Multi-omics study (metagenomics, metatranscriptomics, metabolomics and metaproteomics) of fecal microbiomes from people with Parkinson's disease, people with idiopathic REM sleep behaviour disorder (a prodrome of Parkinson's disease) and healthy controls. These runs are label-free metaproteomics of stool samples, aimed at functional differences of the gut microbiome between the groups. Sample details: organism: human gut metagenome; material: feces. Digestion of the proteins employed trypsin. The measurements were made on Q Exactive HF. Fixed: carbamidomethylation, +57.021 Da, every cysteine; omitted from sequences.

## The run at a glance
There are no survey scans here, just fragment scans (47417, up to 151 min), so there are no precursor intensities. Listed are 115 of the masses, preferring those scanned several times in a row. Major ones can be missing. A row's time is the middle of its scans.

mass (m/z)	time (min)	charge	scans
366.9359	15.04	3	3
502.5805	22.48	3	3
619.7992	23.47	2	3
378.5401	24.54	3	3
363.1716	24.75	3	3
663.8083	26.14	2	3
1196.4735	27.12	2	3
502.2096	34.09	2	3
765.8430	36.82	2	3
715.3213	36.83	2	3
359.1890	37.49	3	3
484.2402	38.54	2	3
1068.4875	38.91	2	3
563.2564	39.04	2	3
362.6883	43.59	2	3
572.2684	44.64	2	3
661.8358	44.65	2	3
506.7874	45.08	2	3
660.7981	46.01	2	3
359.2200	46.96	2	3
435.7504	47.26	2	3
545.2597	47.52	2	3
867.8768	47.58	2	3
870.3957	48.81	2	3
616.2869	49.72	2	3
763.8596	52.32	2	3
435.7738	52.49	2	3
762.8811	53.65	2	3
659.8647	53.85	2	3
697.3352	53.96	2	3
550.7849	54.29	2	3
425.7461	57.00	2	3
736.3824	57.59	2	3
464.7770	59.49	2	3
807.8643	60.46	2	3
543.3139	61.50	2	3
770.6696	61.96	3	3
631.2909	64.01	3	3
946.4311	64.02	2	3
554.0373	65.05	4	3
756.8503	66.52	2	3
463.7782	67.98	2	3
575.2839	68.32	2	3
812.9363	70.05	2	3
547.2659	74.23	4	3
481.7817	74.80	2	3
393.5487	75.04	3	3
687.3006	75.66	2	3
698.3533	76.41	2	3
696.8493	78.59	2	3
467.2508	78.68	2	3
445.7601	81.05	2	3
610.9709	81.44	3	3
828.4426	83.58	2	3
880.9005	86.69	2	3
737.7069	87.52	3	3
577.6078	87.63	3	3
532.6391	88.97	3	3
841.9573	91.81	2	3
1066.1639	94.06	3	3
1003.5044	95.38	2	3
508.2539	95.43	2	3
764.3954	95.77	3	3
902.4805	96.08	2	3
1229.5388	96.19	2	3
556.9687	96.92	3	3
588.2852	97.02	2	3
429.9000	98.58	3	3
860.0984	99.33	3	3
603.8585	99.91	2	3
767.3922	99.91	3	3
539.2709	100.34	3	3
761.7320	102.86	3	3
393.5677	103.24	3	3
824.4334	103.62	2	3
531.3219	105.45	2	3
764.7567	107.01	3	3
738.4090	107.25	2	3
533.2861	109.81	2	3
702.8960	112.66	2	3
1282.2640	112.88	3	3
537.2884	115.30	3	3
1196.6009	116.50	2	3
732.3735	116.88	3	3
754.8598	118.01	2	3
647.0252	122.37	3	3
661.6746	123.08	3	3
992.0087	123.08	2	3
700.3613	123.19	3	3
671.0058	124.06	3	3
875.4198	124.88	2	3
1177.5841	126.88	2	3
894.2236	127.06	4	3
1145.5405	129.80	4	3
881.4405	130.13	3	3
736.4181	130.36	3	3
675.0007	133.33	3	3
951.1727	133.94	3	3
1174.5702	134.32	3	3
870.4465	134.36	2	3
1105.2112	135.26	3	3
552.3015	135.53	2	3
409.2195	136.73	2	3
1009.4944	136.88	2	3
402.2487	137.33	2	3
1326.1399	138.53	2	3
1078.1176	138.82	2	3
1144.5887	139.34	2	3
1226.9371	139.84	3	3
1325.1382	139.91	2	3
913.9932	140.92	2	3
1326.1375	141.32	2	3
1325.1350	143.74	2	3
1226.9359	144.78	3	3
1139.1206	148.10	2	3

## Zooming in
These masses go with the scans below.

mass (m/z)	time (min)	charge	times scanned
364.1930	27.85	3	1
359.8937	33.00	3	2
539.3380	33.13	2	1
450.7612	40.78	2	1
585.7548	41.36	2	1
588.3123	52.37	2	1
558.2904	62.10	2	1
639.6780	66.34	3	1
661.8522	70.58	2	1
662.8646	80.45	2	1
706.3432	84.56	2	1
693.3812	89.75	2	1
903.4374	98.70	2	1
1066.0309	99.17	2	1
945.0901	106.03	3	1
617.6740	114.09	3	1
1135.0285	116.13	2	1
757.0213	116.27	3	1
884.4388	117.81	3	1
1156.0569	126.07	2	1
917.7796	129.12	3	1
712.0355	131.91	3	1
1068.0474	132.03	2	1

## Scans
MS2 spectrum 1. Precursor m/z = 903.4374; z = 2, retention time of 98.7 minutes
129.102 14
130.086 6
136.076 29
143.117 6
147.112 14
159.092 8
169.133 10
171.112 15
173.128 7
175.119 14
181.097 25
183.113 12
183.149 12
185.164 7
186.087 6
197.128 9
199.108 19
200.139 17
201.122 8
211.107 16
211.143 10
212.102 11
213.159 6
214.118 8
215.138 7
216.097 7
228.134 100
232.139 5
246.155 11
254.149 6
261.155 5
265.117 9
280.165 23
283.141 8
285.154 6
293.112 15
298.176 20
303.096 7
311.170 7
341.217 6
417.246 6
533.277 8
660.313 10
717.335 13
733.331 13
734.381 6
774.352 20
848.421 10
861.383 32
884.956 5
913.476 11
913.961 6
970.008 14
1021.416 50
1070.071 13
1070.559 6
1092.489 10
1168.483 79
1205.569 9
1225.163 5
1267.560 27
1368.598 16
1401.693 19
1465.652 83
Best hit: LNIPTVFCSGGPMEAGR - secure, 99%
Peak identities: [(175.12, "y1 +R"), (232.14, "y2 +G"), (660.31, "y6"), (717.34, "y7 +G"), (774.35, "y8 +G"), (861.38, "y9 +S"), (1021.42, "y10 +C"), (1168.48, "y11 +F"), (1267.56, "y12 +V"), (1368.60, "y13 +T"), (1465.65, "y14 +P"), (733.33, "y14++"), (228.13, "b2 +LN"), (341.22, "b3 +I"), (211.11, "b2-NH3"), (200.14, "a2"), (171.11, "internal PT-CO"), (173.13, "internal TV-CO"), (181.10, "internal PT-H2O"), (183.11, "internal TV-H2O"), (183.15, "internal IP-CO"), (199.11, "internal PT"), (201.12, "internal TV"), (211.14, "internal IP"), (212.10, "internal GGP"), (280.17, "internal PTV-H2O"), (298.18, "internal PTV")]

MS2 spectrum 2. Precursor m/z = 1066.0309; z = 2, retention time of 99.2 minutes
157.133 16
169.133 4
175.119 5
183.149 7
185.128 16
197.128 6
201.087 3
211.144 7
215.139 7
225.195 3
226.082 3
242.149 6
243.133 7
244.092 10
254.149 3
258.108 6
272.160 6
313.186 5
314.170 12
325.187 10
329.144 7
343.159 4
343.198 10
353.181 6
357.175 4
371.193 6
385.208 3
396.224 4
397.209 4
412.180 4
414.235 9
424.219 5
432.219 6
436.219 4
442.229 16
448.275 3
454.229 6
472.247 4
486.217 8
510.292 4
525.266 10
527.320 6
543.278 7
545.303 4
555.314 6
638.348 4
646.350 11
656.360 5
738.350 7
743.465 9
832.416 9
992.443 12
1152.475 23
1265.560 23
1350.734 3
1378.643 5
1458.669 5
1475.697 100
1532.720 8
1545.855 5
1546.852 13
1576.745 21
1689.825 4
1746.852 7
Best hit: AIEAGLTPILCCGETLEQR - secure, 99%
Peak identities: [(175.12, "y1 +R"), (432.22, "y3 +EQ"), (545.30, "y4 +L"), (646.35, "y5 +T"), (832.42, "y7 +GE"), (992.44, "y8 +C"), (1152.48, "y9 +C"), (1265.56, "y10 +L"), (1378.64, "y11 +I"), (1475.70, "y12 +P"), (738.35, "y12++"), (1576.75, "y13 +T"), (1689.83, "y14 +L"), (1746.85, "y15 +G"), (185.13, "b2 +AI"), (314.17, "b3 +E"), (385.21, "b4 +A"), (442.23, "b5 +G"), (555.31, "b6 +L"), (656.36, "b7 +T"), (1458.67, "y12-NH3"), (424.22, "b5-H2O"), (638.35, "b7-H2O"), (157.13, "a2"), (414.24, "a5"), (527.32, "a6"), (183.15, "internal PI-CO"), (197.13, "internal LT-H2O"), (201.09, "internal EA"), (211.14, "internal PI"), (215.14, "internal LT"), (242.15, "internal AGL"), (243.13, "internal IE"), (254.15, "internal GLT-H2O"), (258.11, "internal EQ"), (272.16, "internal GLT"), (343.20, "internal AGLT"), (353.18, "internal LEQ-H2O"), (371.19, "internal LEQ")]

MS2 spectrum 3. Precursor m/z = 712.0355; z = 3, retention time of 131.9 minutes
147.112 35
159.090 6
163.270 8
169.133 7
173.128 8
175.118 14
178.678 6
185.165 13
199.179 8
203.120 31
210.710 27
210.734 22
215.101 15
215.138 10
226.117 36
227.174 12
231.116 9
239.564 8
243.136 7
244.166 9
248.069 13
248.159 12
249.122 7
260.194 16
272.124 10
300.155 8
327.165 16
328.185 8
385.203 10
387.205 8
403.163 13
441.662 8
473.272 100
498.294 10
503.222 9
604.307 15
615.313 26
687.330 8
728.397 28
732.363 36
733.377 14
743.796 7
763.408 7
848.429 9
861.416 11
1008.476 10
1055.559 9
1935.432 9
Best hit: MVDGVILLVDAFEGAMPQTK - secure, 99%
Peak identities: [(147.11, "y1 +K"), (248.16, "y2 +T"), (473.27, "y4 +PQ"), (604.31, "y5 +M"), (732.36, "y7 +GA"), (861.42, "y8 +E"), (1008.48, "y9 +F"), (231.12, "b2 +MV"), (403.16, "b4 +DG"), (615.31, "b6 +VI"), (728.40, "b7 +L"), (203.12, "a2"), (199.18, "internal IL-CO"), (215.10, "internal VD"), (226.12, "internal PQ"), (227.17, "internal IL"), (272.12, "internal VDG"), (327.17, "internal PQT"), (328.19, "internal LVD"), (385.20, "internal DGVI")]

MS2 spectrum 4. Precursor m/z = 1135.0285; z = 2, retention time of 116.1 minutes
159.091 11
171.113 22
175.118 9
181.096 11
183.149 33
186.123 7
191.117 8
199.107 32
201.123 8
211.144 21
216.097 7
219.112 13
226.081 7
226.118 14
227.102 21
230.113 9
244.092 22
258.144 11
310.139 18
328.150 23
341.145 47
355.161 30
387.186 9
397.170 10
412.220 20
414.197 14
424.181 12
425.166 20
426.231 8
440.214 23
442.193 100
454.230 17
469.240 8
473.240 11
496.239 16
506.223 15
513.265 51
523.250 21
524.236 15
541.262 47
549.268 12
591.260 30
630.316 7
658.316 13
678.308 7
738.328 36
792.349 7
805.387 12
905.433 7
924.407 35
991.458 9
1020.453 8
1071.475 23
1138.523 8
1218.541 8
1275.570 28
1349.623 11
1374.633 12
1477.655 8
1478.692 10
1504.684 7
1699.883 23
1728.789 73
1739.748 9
Best hit: TPENVPGAEVGFFWFGEEEK - secure, 99%
Peak identities: [(591.26, "y5"), (738.33, "y6 +F"), (924.41, "y7 +W"), (1071.48, "y8 +F"), (1218.54, "y9 +F"), (1275.57, "y10 +G"), (1374.63, "y11 +V"), (1728.79, "y15"), (199.11, "b2 +TP"), (328.15, "b3 +E"), (442.19, "b4 +N"), (541.26, "b5 +V"), (258.14, "y2-H2O"), (387.19, "y3-H2O"), (905.43, "y16-H2O++"), (181.10, "b2-H2O"), (310.14, "b3-H2O"), (424.18, "b4-H2O"), (425.17, "b4-NH3"), (523.25, "b5-H2O"), (524.24, "b5-NH3"), (678.31, "b7-NH3"), (171.11, "a2"), (414.20, "a4"), (513.27, "a5"), (216.10, "internal EN-CO"), (226.08, "internal EN-H2O"), (226.12, "internal PGA"), (227.10, "internal PE"), (244.09, "internal EN"), (341.15, "internal PEN"), (355.16, "internal PGAE"), (440.21, "internal PENV"), (454.23, "internal PGAEV"), (159.09, "imm(W)")]

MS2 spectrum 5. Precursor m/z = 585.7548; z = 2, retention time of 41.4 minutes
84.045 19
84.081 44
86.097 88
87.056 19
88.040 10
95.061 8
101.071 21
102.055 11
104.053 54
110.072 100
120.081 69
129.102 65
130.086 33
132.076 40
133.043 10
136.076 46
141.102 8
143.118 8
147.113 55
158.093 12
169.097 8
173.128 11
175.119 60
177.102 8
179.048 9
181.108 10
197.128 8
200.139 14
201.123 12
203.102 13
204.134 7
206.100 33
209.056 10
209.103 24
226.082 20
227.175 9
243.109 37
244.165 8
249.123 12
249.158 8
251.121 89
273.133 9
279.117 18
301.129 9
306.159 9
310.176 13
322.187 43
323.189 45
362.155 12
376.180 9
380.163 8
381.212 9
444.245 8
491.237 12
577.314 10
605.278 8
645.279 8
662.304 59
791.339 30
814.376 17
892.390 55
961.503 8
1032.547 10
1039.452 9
Best hit: MFTEGNANMR - secure, 99%
Peak identities: [(175.12, "y1 +R"), (306.16, "y2 +M"), (491.24, "y4 +AN"), (605.28, "y5 +N"), (662.30, "y6 +G"), (791.34, "y7 +E"), (892.39, "y8 +T"), (1039.45, "y9 +F"), (279.12, "b2 +MF"), (380.16, "b3 +T"), (158.09, "y1-NH3"), (645.28, "y6-NH3"), (362.16, "b3-H2O"), (251.12, "a2"), (243.11, "internal GNA"), (84.05, "imm(E-H2O)"), (87.06, "imm(N)"), (102.06, "imm(E)"), (104.05, "imm(M)"), (120.08, "imm(F)")]

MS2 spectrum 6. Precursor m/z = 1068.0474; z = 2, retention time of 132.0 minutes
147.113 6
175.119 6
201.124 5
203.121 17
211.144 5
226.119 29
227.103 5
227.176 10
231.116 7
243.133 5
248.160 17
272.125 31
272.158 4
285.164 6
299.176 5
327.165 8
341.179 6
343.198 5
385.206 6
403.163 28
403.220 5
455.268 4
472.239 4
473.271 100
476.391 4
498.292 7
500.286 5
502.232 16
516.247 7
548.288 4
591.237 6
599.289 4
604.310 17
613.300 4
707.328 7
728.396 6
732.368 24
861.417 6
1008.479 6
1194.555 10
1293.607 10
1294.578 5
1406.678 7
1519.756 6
Best hit: MVDGVILLVDAFEGAMPQTK with an M+1 precursor - secure, 99%
Peak identities: [(147.11, "y1 +K"), (248.16, "y2 +T"), (473.27, "y4 +PQ"), (604.31, "y5 +M"), (732.37, "y7 +GA"), (861.42, "y8 +E"), (1008.48, "y9 +F"), (1194.56, "y11 +DA"), (1293.61, "y12 +V"), (1406.68, "y13 +L"), (1519.76, "y14 +L"), (231.12, "b2 +MV"), (403.16, "b4 +DG"), (502.23, "b5 +V"), (728.40, "b7 +IL"), (455.27, "y4-H2O"), (203.12, "a2"), (226.12, "internal PQ"), (227.18, "internal IL"), (272.13, "internal VDG"), (327.17, "internal PQT"), (385.21, "internal DGVI")]

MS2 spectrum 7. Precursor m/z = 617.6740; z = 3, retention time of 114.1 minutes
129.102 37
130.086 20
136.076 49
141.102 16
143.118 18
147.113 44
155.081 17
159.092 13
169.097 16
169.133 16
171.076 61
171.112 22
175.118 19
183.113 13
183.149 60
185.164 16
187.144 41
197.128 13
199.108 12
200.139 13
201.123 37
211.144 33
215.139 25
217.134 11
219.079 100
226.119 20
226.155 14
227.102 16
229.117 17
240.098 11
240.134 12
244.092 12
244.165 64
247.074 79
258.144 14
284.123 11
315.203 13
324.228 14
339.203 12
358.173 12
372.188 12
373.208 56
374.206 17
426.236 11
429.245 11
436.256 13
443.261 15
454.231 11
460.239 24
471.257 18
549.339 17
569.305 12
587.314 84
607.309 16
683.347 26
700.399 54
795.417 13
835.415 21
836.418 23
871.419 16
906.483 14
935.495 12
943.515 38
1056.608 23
Best hit: DMIGPAPILGSVLGTNAPK - secure, 99%
Peak identities: [(147.11, "y1 +K"), (244.17, "y2 +P"), (315.20, "y3 +A"), (429.25, "y4 +N"), (587.31, "y6 +GT"), (700.40, "y7 +L"), (943.52, "y10 +GSV"), (1056.61, "y11 +L"), (247.07, "b2 +DM"), (129.10, "y1-H2O"), (130.09, "y1-NH3"), (226.16, "y2-H2O"), (569.31, "y6-H2O"), (219.08, "a2"), (226.12, "internal GPA"), (240.13, "internal LGS-H2O"), (258.14, "internal LGS"), (324.23, "internal PIL"), (339.20, "internal IGPA"), (549.34, "internal PAPILG")]

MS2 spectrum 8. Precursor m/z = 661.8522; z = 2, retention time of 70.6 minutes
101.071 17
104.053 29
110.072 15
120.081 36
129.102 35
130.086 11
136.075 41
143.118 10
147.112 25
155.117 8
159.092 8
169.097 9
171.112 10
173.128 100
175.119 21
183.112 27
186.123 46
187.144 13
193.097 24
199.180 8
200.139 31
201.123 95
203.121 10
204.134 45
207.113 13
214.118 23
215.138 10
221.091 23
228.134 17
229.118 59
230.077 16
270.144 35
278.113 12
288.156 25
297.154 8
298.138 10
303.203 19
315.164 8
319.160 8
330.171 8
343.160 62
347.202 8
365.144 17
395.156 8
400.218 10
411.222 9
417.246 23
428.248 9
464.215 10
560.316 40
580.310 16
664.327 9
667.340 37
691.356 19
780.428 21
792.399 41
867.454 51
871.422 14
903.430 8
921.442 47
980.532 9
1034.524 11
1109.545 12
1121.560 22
Best hit: LDNLSLSYNVGK - secure, 99%
Peak identities: [(147.11, "y1 +K"), (204.13, "y2 +G"), (303.20, "y3 +V"), (417.25, "y4 +N"), (580.31, "y5 +Y"), (667.34, "y6 +S"), (780.43, "y7 +L"), (867.45, "y8 +S"), (980.53, "y9 +L"), (229.12, "b2 +LD"), (343.16, "b3 +N"), (129.10, "y1-H2O"), (130.09, "y1-NH3"), (186.12, "y2-H2O"), (400.22, "y4-NH3"), (201.12, "a2"), (315.16, "a3"), (270.14, "internal SLS-H2O"), (288.16, "internal SLS"), (365.14, "internal SYN"), (428.25, "internal NLSL"), (464.22, "internal SYNV"), (136.08, "imm(Y)")]

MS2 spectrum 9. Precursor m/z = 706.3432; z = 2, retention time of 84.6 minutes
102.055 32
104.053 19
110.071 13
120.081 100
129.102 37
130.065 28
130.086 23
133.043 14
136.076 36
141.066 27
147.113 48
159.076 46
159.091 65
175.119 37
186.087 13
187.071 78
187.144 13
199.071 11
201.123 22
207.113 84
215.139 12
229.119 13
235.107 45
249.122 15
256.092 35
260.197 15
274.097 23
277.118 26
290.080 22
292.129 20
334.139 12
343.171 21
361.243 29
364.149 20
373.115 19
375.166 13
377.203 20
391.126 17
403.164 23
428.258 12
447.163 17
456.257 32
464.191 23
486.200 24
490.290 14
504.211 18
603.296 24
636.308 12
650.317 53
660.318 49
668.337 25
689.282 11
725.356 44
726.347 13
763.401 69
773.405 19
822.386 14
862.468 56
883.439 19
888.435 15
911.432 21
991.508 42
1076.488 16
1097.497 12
Best hit: GESFEVLCETIK - secure, 99%
Peak identities: [(147.11, "y1 +K"), (260.20, "y2 +I"), (361.24, "y3 +T"), (490.29, "y4 +E"), (650.32, "y5 +C"), (763.40, "y6 +L"), (862.47, "y7 +V"), (991.51, "y8 +E"), (187.07, "b2 +GE"), (129.10, "y1-H2O"), (130.09, "y1-NH3"), (256.09, "b3-H2O"), (403.16, "b4-H2O"), (159.08, "a2"), (364.15, "internal ESF"), (373.12, "internal CET-H2O"), (391.13, "internal CET"), (504.21, "internal LCET"), (102.06, "imm(E)"), (120.08, "imm(F)"), (133.04, "imm(C(cam))")]

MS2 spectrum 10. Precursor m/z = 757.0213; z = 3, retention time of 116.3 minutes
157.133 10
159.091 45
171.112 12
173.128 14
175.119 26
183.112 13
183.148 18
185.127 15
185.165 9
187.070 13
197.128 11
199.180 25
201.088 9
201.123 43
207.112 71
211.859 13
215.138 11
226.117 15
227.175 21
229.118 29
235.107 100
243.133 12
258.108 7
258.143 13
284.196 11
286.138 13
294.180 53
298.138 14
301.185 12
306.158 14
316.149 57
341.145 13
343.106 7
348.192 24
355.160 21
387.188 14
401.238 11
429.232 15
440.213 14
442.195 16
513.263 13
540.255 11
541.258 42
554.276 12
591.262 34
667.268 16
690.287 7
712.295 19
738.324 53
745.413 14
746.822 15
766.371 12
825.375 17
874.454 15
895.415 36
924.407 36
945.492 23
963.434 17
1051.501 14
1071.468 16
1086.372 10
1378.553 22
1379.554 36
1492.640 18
The same neutral mass as scan 4, in a different charge state and at about the same time. Recurring here: scan 4's b4, b5, y5, y6, y7 and y8.
Best hit: TPENVPGAEVGFFWFGEEEK - probable, 90%
Peak identities: [(591.26, "y5"), (738.32, "y6 +F"), (924.41, "y7 +W"), (1071.47, "y8 +F"), (442.20, "b4"), (541.26, "b5 +V"), (766.37, "b8 +PGA"), (895.42, "b9 +E"), (1051.50, "b11 +VG"), (258.14, "y2-H2O"), (387.19, "y3-H2O"), (171.11, "a2"), (513.26, "a5"), (226.12, "internal PGA"), (258.11, "internal GAE"), (286.14, "internal EVG"), (341.15, "internal PEN"), (355.16, "internal PGAE"), (440.21, "internal PENV"), (159.09, "imm(W)")]
Looks chimeric with: YAILSDILGDEDHLGDMDFK (3+), giving b2 235.11, y2 294.18, b3 348.19, y6 712.30, y7 825.38, y12 1378.55

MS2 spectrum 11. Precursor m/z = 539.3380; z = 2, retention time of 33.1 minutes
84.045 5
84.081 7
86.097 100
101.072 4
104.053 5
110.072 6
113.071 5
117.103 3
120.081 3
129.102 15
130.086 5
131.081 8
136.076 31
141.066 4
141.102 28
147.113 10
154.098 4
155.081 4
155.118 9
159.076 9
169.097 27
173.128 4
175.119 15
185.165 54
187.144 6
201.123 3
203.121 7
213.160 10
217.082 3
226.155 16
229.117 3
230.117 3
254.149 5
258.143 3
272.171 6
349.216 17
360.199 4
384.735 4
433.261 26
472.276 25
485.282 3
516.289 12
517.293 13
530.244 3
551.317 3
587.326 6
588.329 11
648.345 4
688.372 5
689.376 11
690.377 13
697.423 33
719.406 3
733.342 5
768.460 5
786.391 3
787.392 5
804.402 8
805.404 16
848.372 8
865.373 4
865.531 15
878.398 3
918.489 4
Best hit: VIPAPKPVEK - probable, 95%
Peak identities: [(147.11, "y1 +K"), (472.28, "y4 +PVE"), (697.42, "y6 +PK"), (349.22, "y6++"), (768.46, "y7 +A"), (384.74, "y7++"), (433.26, "y8++ +P"), (213.16, "b2 +VI"), (129.10, "y1-H2O"), (130.09, "y1-NH3"), (258.14, "y2-H2O"), (185.17, "a2"), (141.10, "internal PA-CO"), (169.10, "internal PA"), (201.12, "internal VE-CO"), (226.16, "internal PK"), (229.12, "internal VE"), (551.32, "internal PKPVE"), (84.05, "imm(E-H2O)"), (84.08, "imm(K-NH3)"), (86.10, "imm(L/I)")]

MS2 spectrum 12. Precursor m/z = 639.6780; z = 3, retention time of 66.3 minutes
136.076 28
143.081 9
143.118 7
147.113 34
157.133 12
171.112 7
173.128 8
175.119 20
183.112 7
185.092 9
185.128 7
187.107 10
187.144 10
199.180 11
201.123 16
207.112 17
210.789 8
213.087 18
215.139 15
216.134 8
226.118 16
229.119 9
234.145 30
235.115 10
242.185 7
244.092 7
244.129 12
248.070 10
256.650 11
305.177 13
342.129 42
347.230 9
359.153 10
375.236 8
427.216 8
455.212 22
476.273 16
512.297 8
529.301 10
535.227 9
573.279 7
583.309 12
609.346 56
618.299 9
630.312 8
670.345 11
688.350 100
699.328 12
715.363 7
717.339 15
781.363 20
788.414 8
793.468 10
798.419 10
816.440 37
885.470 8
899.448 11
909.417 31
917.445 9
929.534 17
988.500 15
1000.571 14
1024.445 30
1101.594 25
Best hit: KN[Deamidated]DLTGSVTAIKPDELSK - probable, 95%
Peak identities: [(147.11, "y1 +K"), (234.15, "y2 +S"), (347.23, "y3 +L"), (476.27, "y4 +E"), (688.35, "y6 +PD"), (816.44, "y7 +K"), (929.53, "y8 +I"), (1000.57, "y9 +A"), (244.13, "b2 +KN[Deamidated]"), (359.15, "b3 +D"), (573.28, "b5 +LT"), (630.31, "b6 +G"), (717.34, "b7 +S"), (917.45, "b9 +VT"), (988.50, "b10 +A"), (1101.59, "b11 +I"), (670.35, "y6-H2O"), (226.12, "b2-H2O"), (342.13, "b3-NH3"), (455.21, "b4-NH3"), (699.33, "b7-H2O"), (899.45, "b9-H2O"), (216.13, "a2"), (157.13, "internal AI-CO"), (173.13, "internal VT-CO"), (183.11, "internal VT-H2O"), (185.09, "internal PD-CO"), (185.13, "internal AI"), (187.11, "internal SV"), (187.14, "internal LT-CO"), (201.12, "internal VT"), (213.09, "internal PD"), (215.14, "internal LT"), (229.12, "internal DL"), (242.19, "internal IK")]

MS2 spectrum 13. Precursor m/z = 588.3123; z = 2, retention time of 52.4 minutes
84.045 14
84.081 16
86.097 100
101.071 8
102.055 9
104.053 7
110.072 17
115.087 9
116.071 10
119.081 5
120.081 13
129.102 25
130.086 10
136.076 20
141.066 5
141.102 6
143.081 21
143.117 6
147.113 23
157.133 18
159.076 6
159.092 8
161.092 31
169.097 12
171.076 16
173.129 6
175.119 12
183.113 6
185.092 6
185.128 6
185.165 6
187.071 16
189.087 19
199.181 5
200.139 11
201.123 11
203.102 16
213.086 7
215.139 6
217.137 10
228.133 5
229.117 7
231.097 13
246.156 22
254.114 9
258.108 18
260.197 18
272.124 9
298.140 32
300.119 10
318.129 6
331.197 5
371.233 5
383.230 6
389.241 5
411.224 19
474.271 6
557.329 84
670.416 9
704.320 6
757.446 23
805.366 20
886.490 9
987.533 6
Best hit: TSTESIPAELK - secure, 99%
Peak identities: [(147.11, "y1 +K"), (260.20, "y2 +L"), (389.24, "y3 +E"), (557.33, "y5 +PA"), (670.42, "y6 +I"), (757.45, "y7 +S"), (886.49, "y8 +E"), (987.53, "y9 +T"), (189.09, "b2 +TS"), (129.10, "y1-H2O"), (130.09, "y1-NH3"), (371.23, "y3-H2O"), (171.08, "b2-H2O"), (272.12, "b3-H2O"), (161.09, "a2"), (141.10, "internal PA-CO"), (169.10, "internal PA"), (173.13, "internal SI-CO"), (183.11, "internal SI-H2O"), (201.12, "internal SI"), (203.10, "internal TE-CO"), (213.09, "internal TE-H2O"), (231.10, "internal TE"), (298.14, "internal PAE"), (300.12, "internal STE-H2O"), (318.13, "internal STE"), (411.22, "internal IPAE"), (84.05, "imm(E-H2O)"), (84.08, "imm(K-NH3)"), (86.10, "imm(L/I)"), (102.06, "imm(E)")]

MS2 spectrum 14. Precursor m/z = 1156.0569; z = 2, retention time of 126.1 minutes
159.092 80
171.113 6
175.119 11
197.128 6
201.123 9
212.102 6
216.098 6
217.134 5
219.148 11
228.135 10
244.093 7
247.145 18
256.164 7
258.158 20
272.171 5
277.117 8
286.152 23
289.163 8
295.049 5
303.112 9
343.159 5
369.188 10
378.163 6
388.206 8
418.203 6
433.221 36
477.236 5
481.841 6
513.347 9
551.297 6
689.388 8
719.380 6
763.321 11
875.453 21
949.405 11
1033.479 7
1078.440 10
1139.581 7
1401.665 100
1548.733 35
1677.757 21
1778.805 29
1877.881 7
Best hit: FVWVTEFPLLEWSEEENR with an M+1 precursor - secure, 99%
Peak identities: [(175.12, "y1 +R"), (289.16, "y2 +N"), (418.20, "y3 +E"), (763.32, "y6 +SEE"), (949.41, "y7 +W"), (1078.44, "y8 +E"), (1401.67, "y11 +PLL"), (1548.73, "y12 +F"), (1677.76, "y13 +E"), (1778.81, "y14 +T"), (1877.88, "y15 +V"), (247.15, "b2 +FV"), (433.22, "b3 +W"), (219.15, "a2"), (201.12, "internal VT"), (216.10, "internal EN-CO"), (244.09, "internal EN"), (277.12, "internal EF"), (378.16, "internal TEF"), (477.24, "internal VTEF"), (159.09, "imm(W)")]

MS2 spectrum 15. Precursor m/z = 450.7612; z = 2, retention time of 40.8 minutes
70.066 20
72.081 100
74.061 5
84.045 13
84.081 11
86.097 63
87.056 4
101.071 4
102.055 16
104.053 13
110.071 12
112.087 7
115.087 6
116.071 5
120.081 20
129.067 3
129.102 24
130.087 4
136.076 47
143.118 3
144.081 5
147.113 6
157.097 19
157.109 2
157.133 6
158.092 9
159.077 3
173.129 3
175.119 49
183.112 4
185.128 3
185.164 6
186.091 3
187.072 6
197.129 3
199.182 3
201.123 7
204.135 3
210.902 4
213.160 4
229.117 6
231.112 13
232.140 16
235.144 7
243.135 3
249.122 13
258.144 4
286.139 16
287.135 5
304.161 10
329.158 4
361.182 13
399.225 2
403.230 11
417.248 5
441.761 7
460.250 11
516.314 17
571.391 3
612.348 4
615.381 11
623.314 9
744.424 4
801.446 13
Best hit: VGEVLVER - secure, 99%
Peak identities: [(175.12, "y1 +R"), (304.16, "y2 +E"), (403.23, "y3 +V"), (516.31, "y4 +L"), (615.38, "y5 +V"), (744.42, "y6 +E"), (801.45, "y7 +G"), (157.10, "b2 +VG"), (286.14, "b3 +E"), (157.11, "y1-H2O"), (158.09, "y1-NH3"), (287.14, "y2-NH3"), (129.10, "a2"), (258.14, "a3"), (159.08, "internal GE-CO"), (185.16, "internal VL-CO"), (187.07, "internal GE"), (201.12, "internal EV-CO"), (213.16, "internal VL"), (229.12, "internal EV"), (399.23, "internal GEVL"), (72.08, "imm(V)"), (84.05, "imm(E-H2O)"), (86.10, "imm(L/I)"), (102.06, "imm(E)"), (112.09, "imm(R-NH3)")]

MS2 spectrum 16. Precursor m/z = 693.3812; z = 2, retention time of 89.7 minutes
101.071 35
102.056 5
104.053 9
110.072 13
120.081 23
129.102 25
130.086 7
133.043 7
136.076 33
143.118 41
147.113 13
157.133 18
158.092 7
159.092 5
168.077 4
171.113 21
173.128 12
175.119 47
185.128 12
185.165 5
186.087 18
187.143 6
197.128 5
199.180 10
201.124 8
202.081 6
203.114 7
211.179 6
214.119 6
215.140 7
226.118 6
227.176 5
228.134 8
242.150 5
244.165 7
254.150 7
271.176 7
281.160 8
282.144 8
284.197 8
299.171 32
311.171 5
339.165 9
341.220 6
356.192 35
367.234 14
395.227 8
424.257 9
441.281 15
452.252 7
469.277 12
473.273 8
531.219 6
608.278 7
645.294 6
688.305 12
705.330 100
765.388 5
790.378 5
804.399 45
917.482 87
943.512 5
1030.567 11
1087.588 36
Best hit: GIQGIIVPGGFGDR - secure, 99%
Peak identities: [(175.12, "y1 +R"), (608.28, "y6"), (705.33, "y7 +P"), (804.40, "y8 +V"), (917.48, "y9 +I"), (1030.57, "y10 +I"), (1087.59, "y11 +G"), (171.11, "b2 +GI"), (299.17, "b3 +Q"), (356.19, "b4 +G"), (469.28, "b5 +I"), (158.09, "y1-NH3"), (688.31, "y7-NH3"), (281.16, "b3-H2O"), (282.14, "b3-NH3"), (339.17, "b4-NH3"), (452.25, "b5-NH3"), (143.12, "a2"), (271.18, "a3"), (441.28, "a5"), (186.09, "internal QG"), (197.13, "internal VP"), (199.18, "internal II-CO"), (227.18, "internal II"), (242.15, "internal IQ"), (254.15, "internal VPG"), (284.20, "internal GII"), (311.17, "internal VPGG"), (367.23, "internal IVPG"), (531.22, "internal PGGFGD"), (101.07, "imm(Q)"), (120.08, "imm(F)")]

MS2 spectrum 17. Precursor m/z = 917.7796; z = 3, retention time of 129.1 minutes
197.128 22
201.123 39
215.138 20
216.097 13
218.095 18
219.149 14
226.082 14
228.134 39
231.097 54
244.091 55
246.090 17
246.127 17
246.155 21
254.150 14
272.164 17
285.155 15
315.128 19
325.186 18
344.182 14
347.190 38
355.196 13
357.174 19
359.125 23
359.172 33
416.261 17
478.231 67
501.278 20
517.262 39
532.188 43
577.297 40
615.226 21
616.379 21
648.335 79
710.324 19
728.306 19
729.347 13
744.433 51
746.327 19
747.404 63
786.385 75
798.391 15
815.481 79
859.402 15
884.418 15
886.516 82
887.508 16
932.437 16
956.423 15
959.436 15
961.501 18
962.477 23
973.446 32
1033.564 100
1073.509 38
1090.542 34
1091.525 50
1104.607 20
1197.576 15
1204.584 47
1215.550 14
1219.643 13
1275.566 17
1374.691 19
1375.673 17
Best hit: no reliable match

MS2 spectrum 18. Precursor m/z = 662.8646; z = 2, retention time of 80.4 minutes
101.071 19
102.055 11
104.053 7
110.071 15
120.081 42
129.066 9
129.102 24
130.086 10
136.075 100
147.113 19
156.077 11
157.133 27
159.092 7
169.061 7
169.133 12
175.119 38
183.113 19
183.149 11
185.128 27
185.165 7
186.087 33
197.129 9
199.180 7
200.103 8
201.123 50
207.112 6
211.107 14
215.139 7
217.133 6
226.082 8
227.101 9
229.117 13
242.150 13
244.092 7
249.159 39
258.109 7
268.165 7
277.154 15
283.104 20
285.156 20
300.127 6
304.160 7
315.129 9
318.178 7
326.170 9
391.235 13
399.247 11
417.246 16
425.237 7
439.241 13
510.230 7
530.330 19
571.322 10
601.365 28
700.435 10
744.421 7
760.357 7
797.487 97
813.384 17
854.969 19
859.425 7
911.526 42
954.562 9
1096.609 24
Best hit: EVGQNPVALLER - secure, 99%
Peak identities: [(175.12, "y1 +R"), (304.16, "y2 +E"), (417.25, "y3 +L"), (530.33, "y4 +L"), (601.37, "y5 +A"), (700.44, "y6 +V"), (797.49, "y7 +P"), (399.25, "y7++"), (911.53, "y8 +N"), (1096.61, "y10 +GQ"), (229.12, "b2 +EV"), (211.11, "b2-H2O"), (510.23, "b5-H2O"), (102.06, "a1"), (201.12, "a2"), (268.17, "internal PVA"), (285.16, "internal VGQ"), (300.13, "internal GQN"), (101.07, "imm(Q)")]

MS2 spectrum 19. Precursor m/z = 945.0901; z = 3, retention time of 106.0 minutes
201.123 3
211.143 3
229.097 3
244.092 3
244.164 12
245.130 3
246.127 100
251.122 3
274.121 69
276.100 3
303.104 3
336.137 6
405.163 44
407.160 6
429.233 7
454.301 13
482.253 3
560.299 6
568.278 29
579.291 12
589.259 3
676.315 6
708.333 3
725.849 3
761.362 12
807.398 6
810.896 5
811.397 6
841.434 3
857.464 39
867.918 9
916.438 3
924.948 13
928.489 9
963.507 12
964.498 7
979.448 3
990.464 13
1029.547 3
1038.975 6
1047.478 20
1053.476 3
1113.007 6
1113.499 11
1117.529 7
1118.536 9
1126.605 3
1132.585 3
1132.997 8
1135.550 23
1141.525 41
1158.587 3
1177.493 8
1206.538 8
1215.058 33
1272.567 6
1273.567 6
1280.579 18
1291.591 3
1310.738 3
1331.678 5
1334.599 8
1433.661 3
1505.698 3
Best hit: CLMFGMNMNNVAVTDGDRVEFEQR - secure, 99%
Peak identities: [(579.29, "y4"), (708.33, "y5 +E"), (807.40, "y6 +V"), (963.51, "y7 +R"), (482.25, "y7++"), (1135.55, "y9 +GD"), (568.28, "y9++"), (676.32, "y11++ +TD"), (725.85, "y12++ +V"), (761.36, "y13++ +A"), (810.90, "y14++ +V"), (867.92, "y15++ +N"), (924.95, "y16++ +N"), (990.46, "y17++ +M"), (1047.48, "y18++ +N"), (1113.01, "y19++ +M"), (1141.53, "y20++ +G"), (1215.06, "y21++ +F"), (1280.58, "y22++ +M"), (274.12, "b2 +CL"), (405.16, "b3 +M"), (1117.53, "y9-H2O"), (1118.54, "y9-NH3"), (1334.60, "y11-NH3"), (1433.66, "y12-NH3"), (916.44, "y16-NH3++"), (1038.98, "y18-NH3++"), (1133.00, "y20-NH3++"), (1206.54, "y21-NH3++"), (246.13, "a2"), (201.12, "internal VT"), (245.13, "internal LM"), (336.14, "internal MFG"), (811.40, "y14++ isotope"), (1113.50, "y19++ isotope")]

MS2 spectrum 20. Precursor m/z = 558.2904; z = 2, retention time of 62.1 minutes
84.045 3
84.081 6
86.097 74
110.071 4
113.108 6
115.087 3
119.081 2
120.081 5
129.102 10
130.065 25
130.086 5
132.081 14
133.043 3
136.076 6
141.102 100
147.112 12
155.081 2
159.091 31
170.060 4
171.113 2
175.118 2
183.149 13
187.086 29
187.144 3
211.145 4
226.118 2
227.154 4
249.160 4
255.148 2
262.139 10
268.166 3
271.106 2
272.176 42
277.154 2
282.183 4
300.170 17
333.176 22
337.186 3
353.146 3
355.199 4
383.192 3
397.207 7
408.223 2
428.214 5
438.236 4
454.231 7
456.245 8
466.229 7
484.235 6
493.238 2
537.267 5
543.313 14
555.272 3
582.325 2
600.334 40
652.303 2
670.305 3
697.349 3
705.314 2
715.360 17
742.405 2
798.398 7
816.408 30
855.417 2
Best hit: LWTN[Deamidated]GPIADK - secure, 99%
Peak identities: [(147.11, "y1 +K"), (262.14, "y2 +D"), (333.18, "y3 +A"), (543.31, "y5 +PI"), (600.33, "y6 +G"), (715.36, "y7 +N[Deamidated]"), (816.41, "y8 +T"), (300.17, "b2 +LW"), (129.10, "y1-H2O"), (130.09, "y1-NH3"), (582.33, "y6-H2O"), (697.35, "y7-H2O"), (798.40, "y8-H2O"), (493.24, "y9-NH3++"), (652.30, "b6-H2O"), (272.18, "a2"), (155.08, "internal GP"), (183.15, "internal PI-CO"), (211.15, "internal PI"), (268.17, "internal GPI"), (282.18, "internal PIA"), (383.19, "internal N[Deamidated]GPI"), (397.21, "internal PIAD"), (84.08, "imm(K-NH3)"), (86.10, "imm(L/I)"), (159.09, "imm(W)")]

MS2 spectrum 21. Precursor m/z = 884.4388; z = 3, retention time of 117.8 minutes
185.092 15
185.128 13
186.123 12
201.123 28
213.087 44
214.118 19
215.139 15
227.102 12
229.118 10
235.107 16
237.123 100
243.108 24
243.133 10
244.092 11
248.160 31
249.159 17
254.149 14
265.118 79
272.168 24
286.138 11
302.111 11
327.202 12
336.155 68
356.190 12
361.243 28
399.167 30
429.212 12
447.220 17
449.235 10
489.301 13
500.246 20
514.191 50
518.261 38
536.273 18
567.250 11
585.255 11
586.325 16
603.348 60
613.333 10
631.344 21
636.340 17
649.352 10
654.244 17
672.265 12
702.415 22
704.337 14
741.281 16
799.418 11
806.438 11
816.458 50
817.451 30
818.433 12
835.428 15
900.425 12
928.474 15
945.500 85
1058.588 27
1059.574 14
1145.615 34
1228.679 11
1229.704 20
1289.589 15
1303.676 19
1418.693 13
Best hit: TYALSLWPDWDGTSIENVNQLTK - secure, 99%
Peak identities: [(248.16, "y2 +TK"), (361.24, "y3 +L"), (489.30, "y4 +Q"), (603.35, "y5 +N"), (702.42, "y6 +V"), (816.46, "y7 +N"), (945.50, "y8 +E"), (1058.59, "y9 +I"), (1145.62, "y10 +S"), (1303.68, "y12 +GT"), (1418.69, "y13 +D"), (265.12, "b2 +TY"), (336.16, "b3 +A"), (449.24, "b4 +L"), (536.27, "b5 +S"), (649.35, "b6 +L"), (835.43, "b7 +W"), (586.33, "y5-NH3"), (799.42, "y7-NH3"), (928.47, "y8-NH3"), (900.43, "y16-NH3++"), (518.26, "b5-H2O"), (631.34, "b6-H2O"), (237.12, "a2"), (185.09, "internal PD-CO"), (185.13, "internal AL"), (186.12, "internal NV-CO"), (201.12, "internal LS"), (213.09, "internal PD"), (214.12, "internal NV"), (215.14, "internal LT"), (235.11, "internal YA"), (243.11, "internal NQ"), (243.13, "internal IE"), (244.09, "internal EN"), (302.11, "internal DW"), (356.19, "internal NQL"), (399.17, "internal WPD"), (514.19, "internal PDWD"), (672.27, "internal PDWDGT")]

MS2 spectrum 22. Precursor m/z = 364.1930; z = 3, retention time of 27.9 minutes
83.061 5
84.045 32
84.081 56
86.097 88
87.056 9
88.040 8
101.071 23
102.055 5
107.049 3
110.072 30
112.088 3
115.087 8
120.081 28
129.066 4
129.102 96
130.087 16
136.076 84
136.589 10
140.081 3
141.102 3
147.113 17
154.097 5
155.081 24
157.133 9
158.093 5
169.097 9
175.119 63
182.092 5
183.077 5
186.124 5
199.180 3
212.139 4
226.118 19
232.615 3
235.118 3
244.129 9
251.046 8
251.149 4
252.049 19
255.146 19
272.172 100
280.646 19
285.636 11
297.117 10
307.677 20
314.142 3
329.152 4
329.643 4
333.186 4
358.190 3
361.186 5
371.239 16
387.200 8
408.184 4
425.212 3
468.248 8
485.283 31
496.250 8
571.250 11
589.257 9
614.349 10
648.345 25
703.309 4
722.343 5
Best hit: QADKYNVPR - probable, 90%
Peak identities: [(175.12, "y1 +R"), (272.17, "y2 +P"), (136.59, "y2++"), (371.24, "y3 +V"), (186.12, "y3++"), (485.28, "y4 +N"), (648.35, "y5 +Y"), (158.09, "y1-NH3"), (255.15, "y2-NH3"), (182.09, "b2-H2O"), (183.08, "b2-NH3"), (297.12, "b3-H2O"), (425.21, "b4-H2O"), (589.26, "b5-NH3"), (703.31, "b6-NH3"), (101.07, "a1"), (358.19, "p-H2O+++"), (84.05, "imm(Q-NH3)"), (84.08, "imm(K-NH3)"), (87.06, "imm(N)"), (88.04, "imm(D)"), (112.09, "imm(R-NH3)"), (136.08, "imm(Y)")]

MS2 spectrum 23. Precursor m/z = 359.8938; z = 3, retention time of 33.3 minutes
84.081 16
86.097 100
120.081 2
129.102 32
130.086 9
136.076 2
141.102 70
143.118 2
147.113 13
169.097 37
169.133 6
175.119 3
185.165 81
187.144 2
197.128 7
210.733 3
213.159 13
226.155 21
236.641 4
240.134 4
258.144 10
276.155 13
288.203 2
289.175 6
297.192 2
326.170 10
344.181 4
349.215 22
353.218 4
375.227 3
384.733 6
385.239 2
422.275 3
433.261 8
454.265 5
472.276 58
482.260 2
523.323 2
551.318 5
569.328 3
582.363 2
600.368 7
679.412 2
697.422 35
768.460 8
The same neutral mass as scan 11, in a different charge state and at about the same time. Shared peaks include scan 11's b2, y1, y4, y6, y6++, y7, y7++ and y8++.
Best hit: VIPAPKPVEK - secure, 99%
Peak identities: [(147.11, "y1 +K"), (276.16, "y2 +E"), (375.23, "y3 +V"), (472.28, "y4 +P"), (236.64, "y4++"), (600.37, "y5 +K"), (697.42, "y6 +P"), (349.22, "y6++"), (768.46, "y7 +A"), (384.73, "y7++"), (433.26, "y8++ +P"), (289.18, "y8+++"), (213.16, "b2 +VI"), (129.10, "y1-H2O"), (130.09, "y1-NH3"), (258.14, "y2-H2O"), (454.27, "y4-H2O"), (582.36, "y5-H2O"), (679.41, "y6-H2O"), (185.17, "a2"), (141.10, "internal PA-CO"), (169.10, "internal PA"), (169.13, "internal PV-CO"), (197.13, "internal PV"), (226.16, "internal PK"), (297.19, "internal APK"), (326.17, "internal PVE"), (422.28, "internal PKPV"), (551.32, "internal PKPVE"), (84.08, "imm(K-NH3)"), (86.10, "imm(L/I)")]

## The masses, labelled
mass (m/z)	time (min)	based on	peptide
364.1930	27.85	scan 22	QADKYNVPR
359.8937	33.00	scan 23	VIPAPKPVEK
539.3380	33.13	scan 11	VIPAPKPVEK
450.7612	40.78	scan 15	VGEVLVER
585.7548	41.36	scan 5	MFTEGNANMR
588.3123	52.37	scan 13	TSTESIPAELK
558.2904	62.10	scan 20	LWTN[Deamidated]GPIADK
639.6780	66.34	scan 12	KN[Deamidated]DLTGSVTAIKPDELSK
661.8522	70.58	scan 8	LDNLSLSYNVGK
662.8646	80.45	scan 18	EVGQNPVALLER
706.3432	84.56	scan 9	GESFEVLCETIK
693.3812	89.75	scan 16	GIQGIIVPGGFGDR
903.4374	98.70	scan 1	LNIPTVFCSGGPMEAGR
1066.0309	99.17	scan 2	AIEAGLTPILCCGETLEQR
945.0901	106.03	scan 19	CLMFGMNMNNVAVTDGDRVEFEQR
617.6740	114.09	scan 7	DMIGPAPILGSVLGTNAPK
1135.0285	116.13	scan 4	TPENVPGAEVGFFWFGEEEK
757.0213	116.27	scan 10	TPENVPGAEVGFFWFGEEEK
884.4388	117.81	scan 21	TYALSLWPDWDGTSIENVNQLTK
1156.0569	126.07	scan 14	FVWVTEFPLLEWSEEENR with an M+1 precursor
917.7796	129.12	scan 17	unknown
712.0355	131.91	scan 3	MVDGVILLVDAFEGAMPQTK
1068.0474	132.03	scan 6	MVDGVILLVDAFEGAMPQTK with an M+1 precursor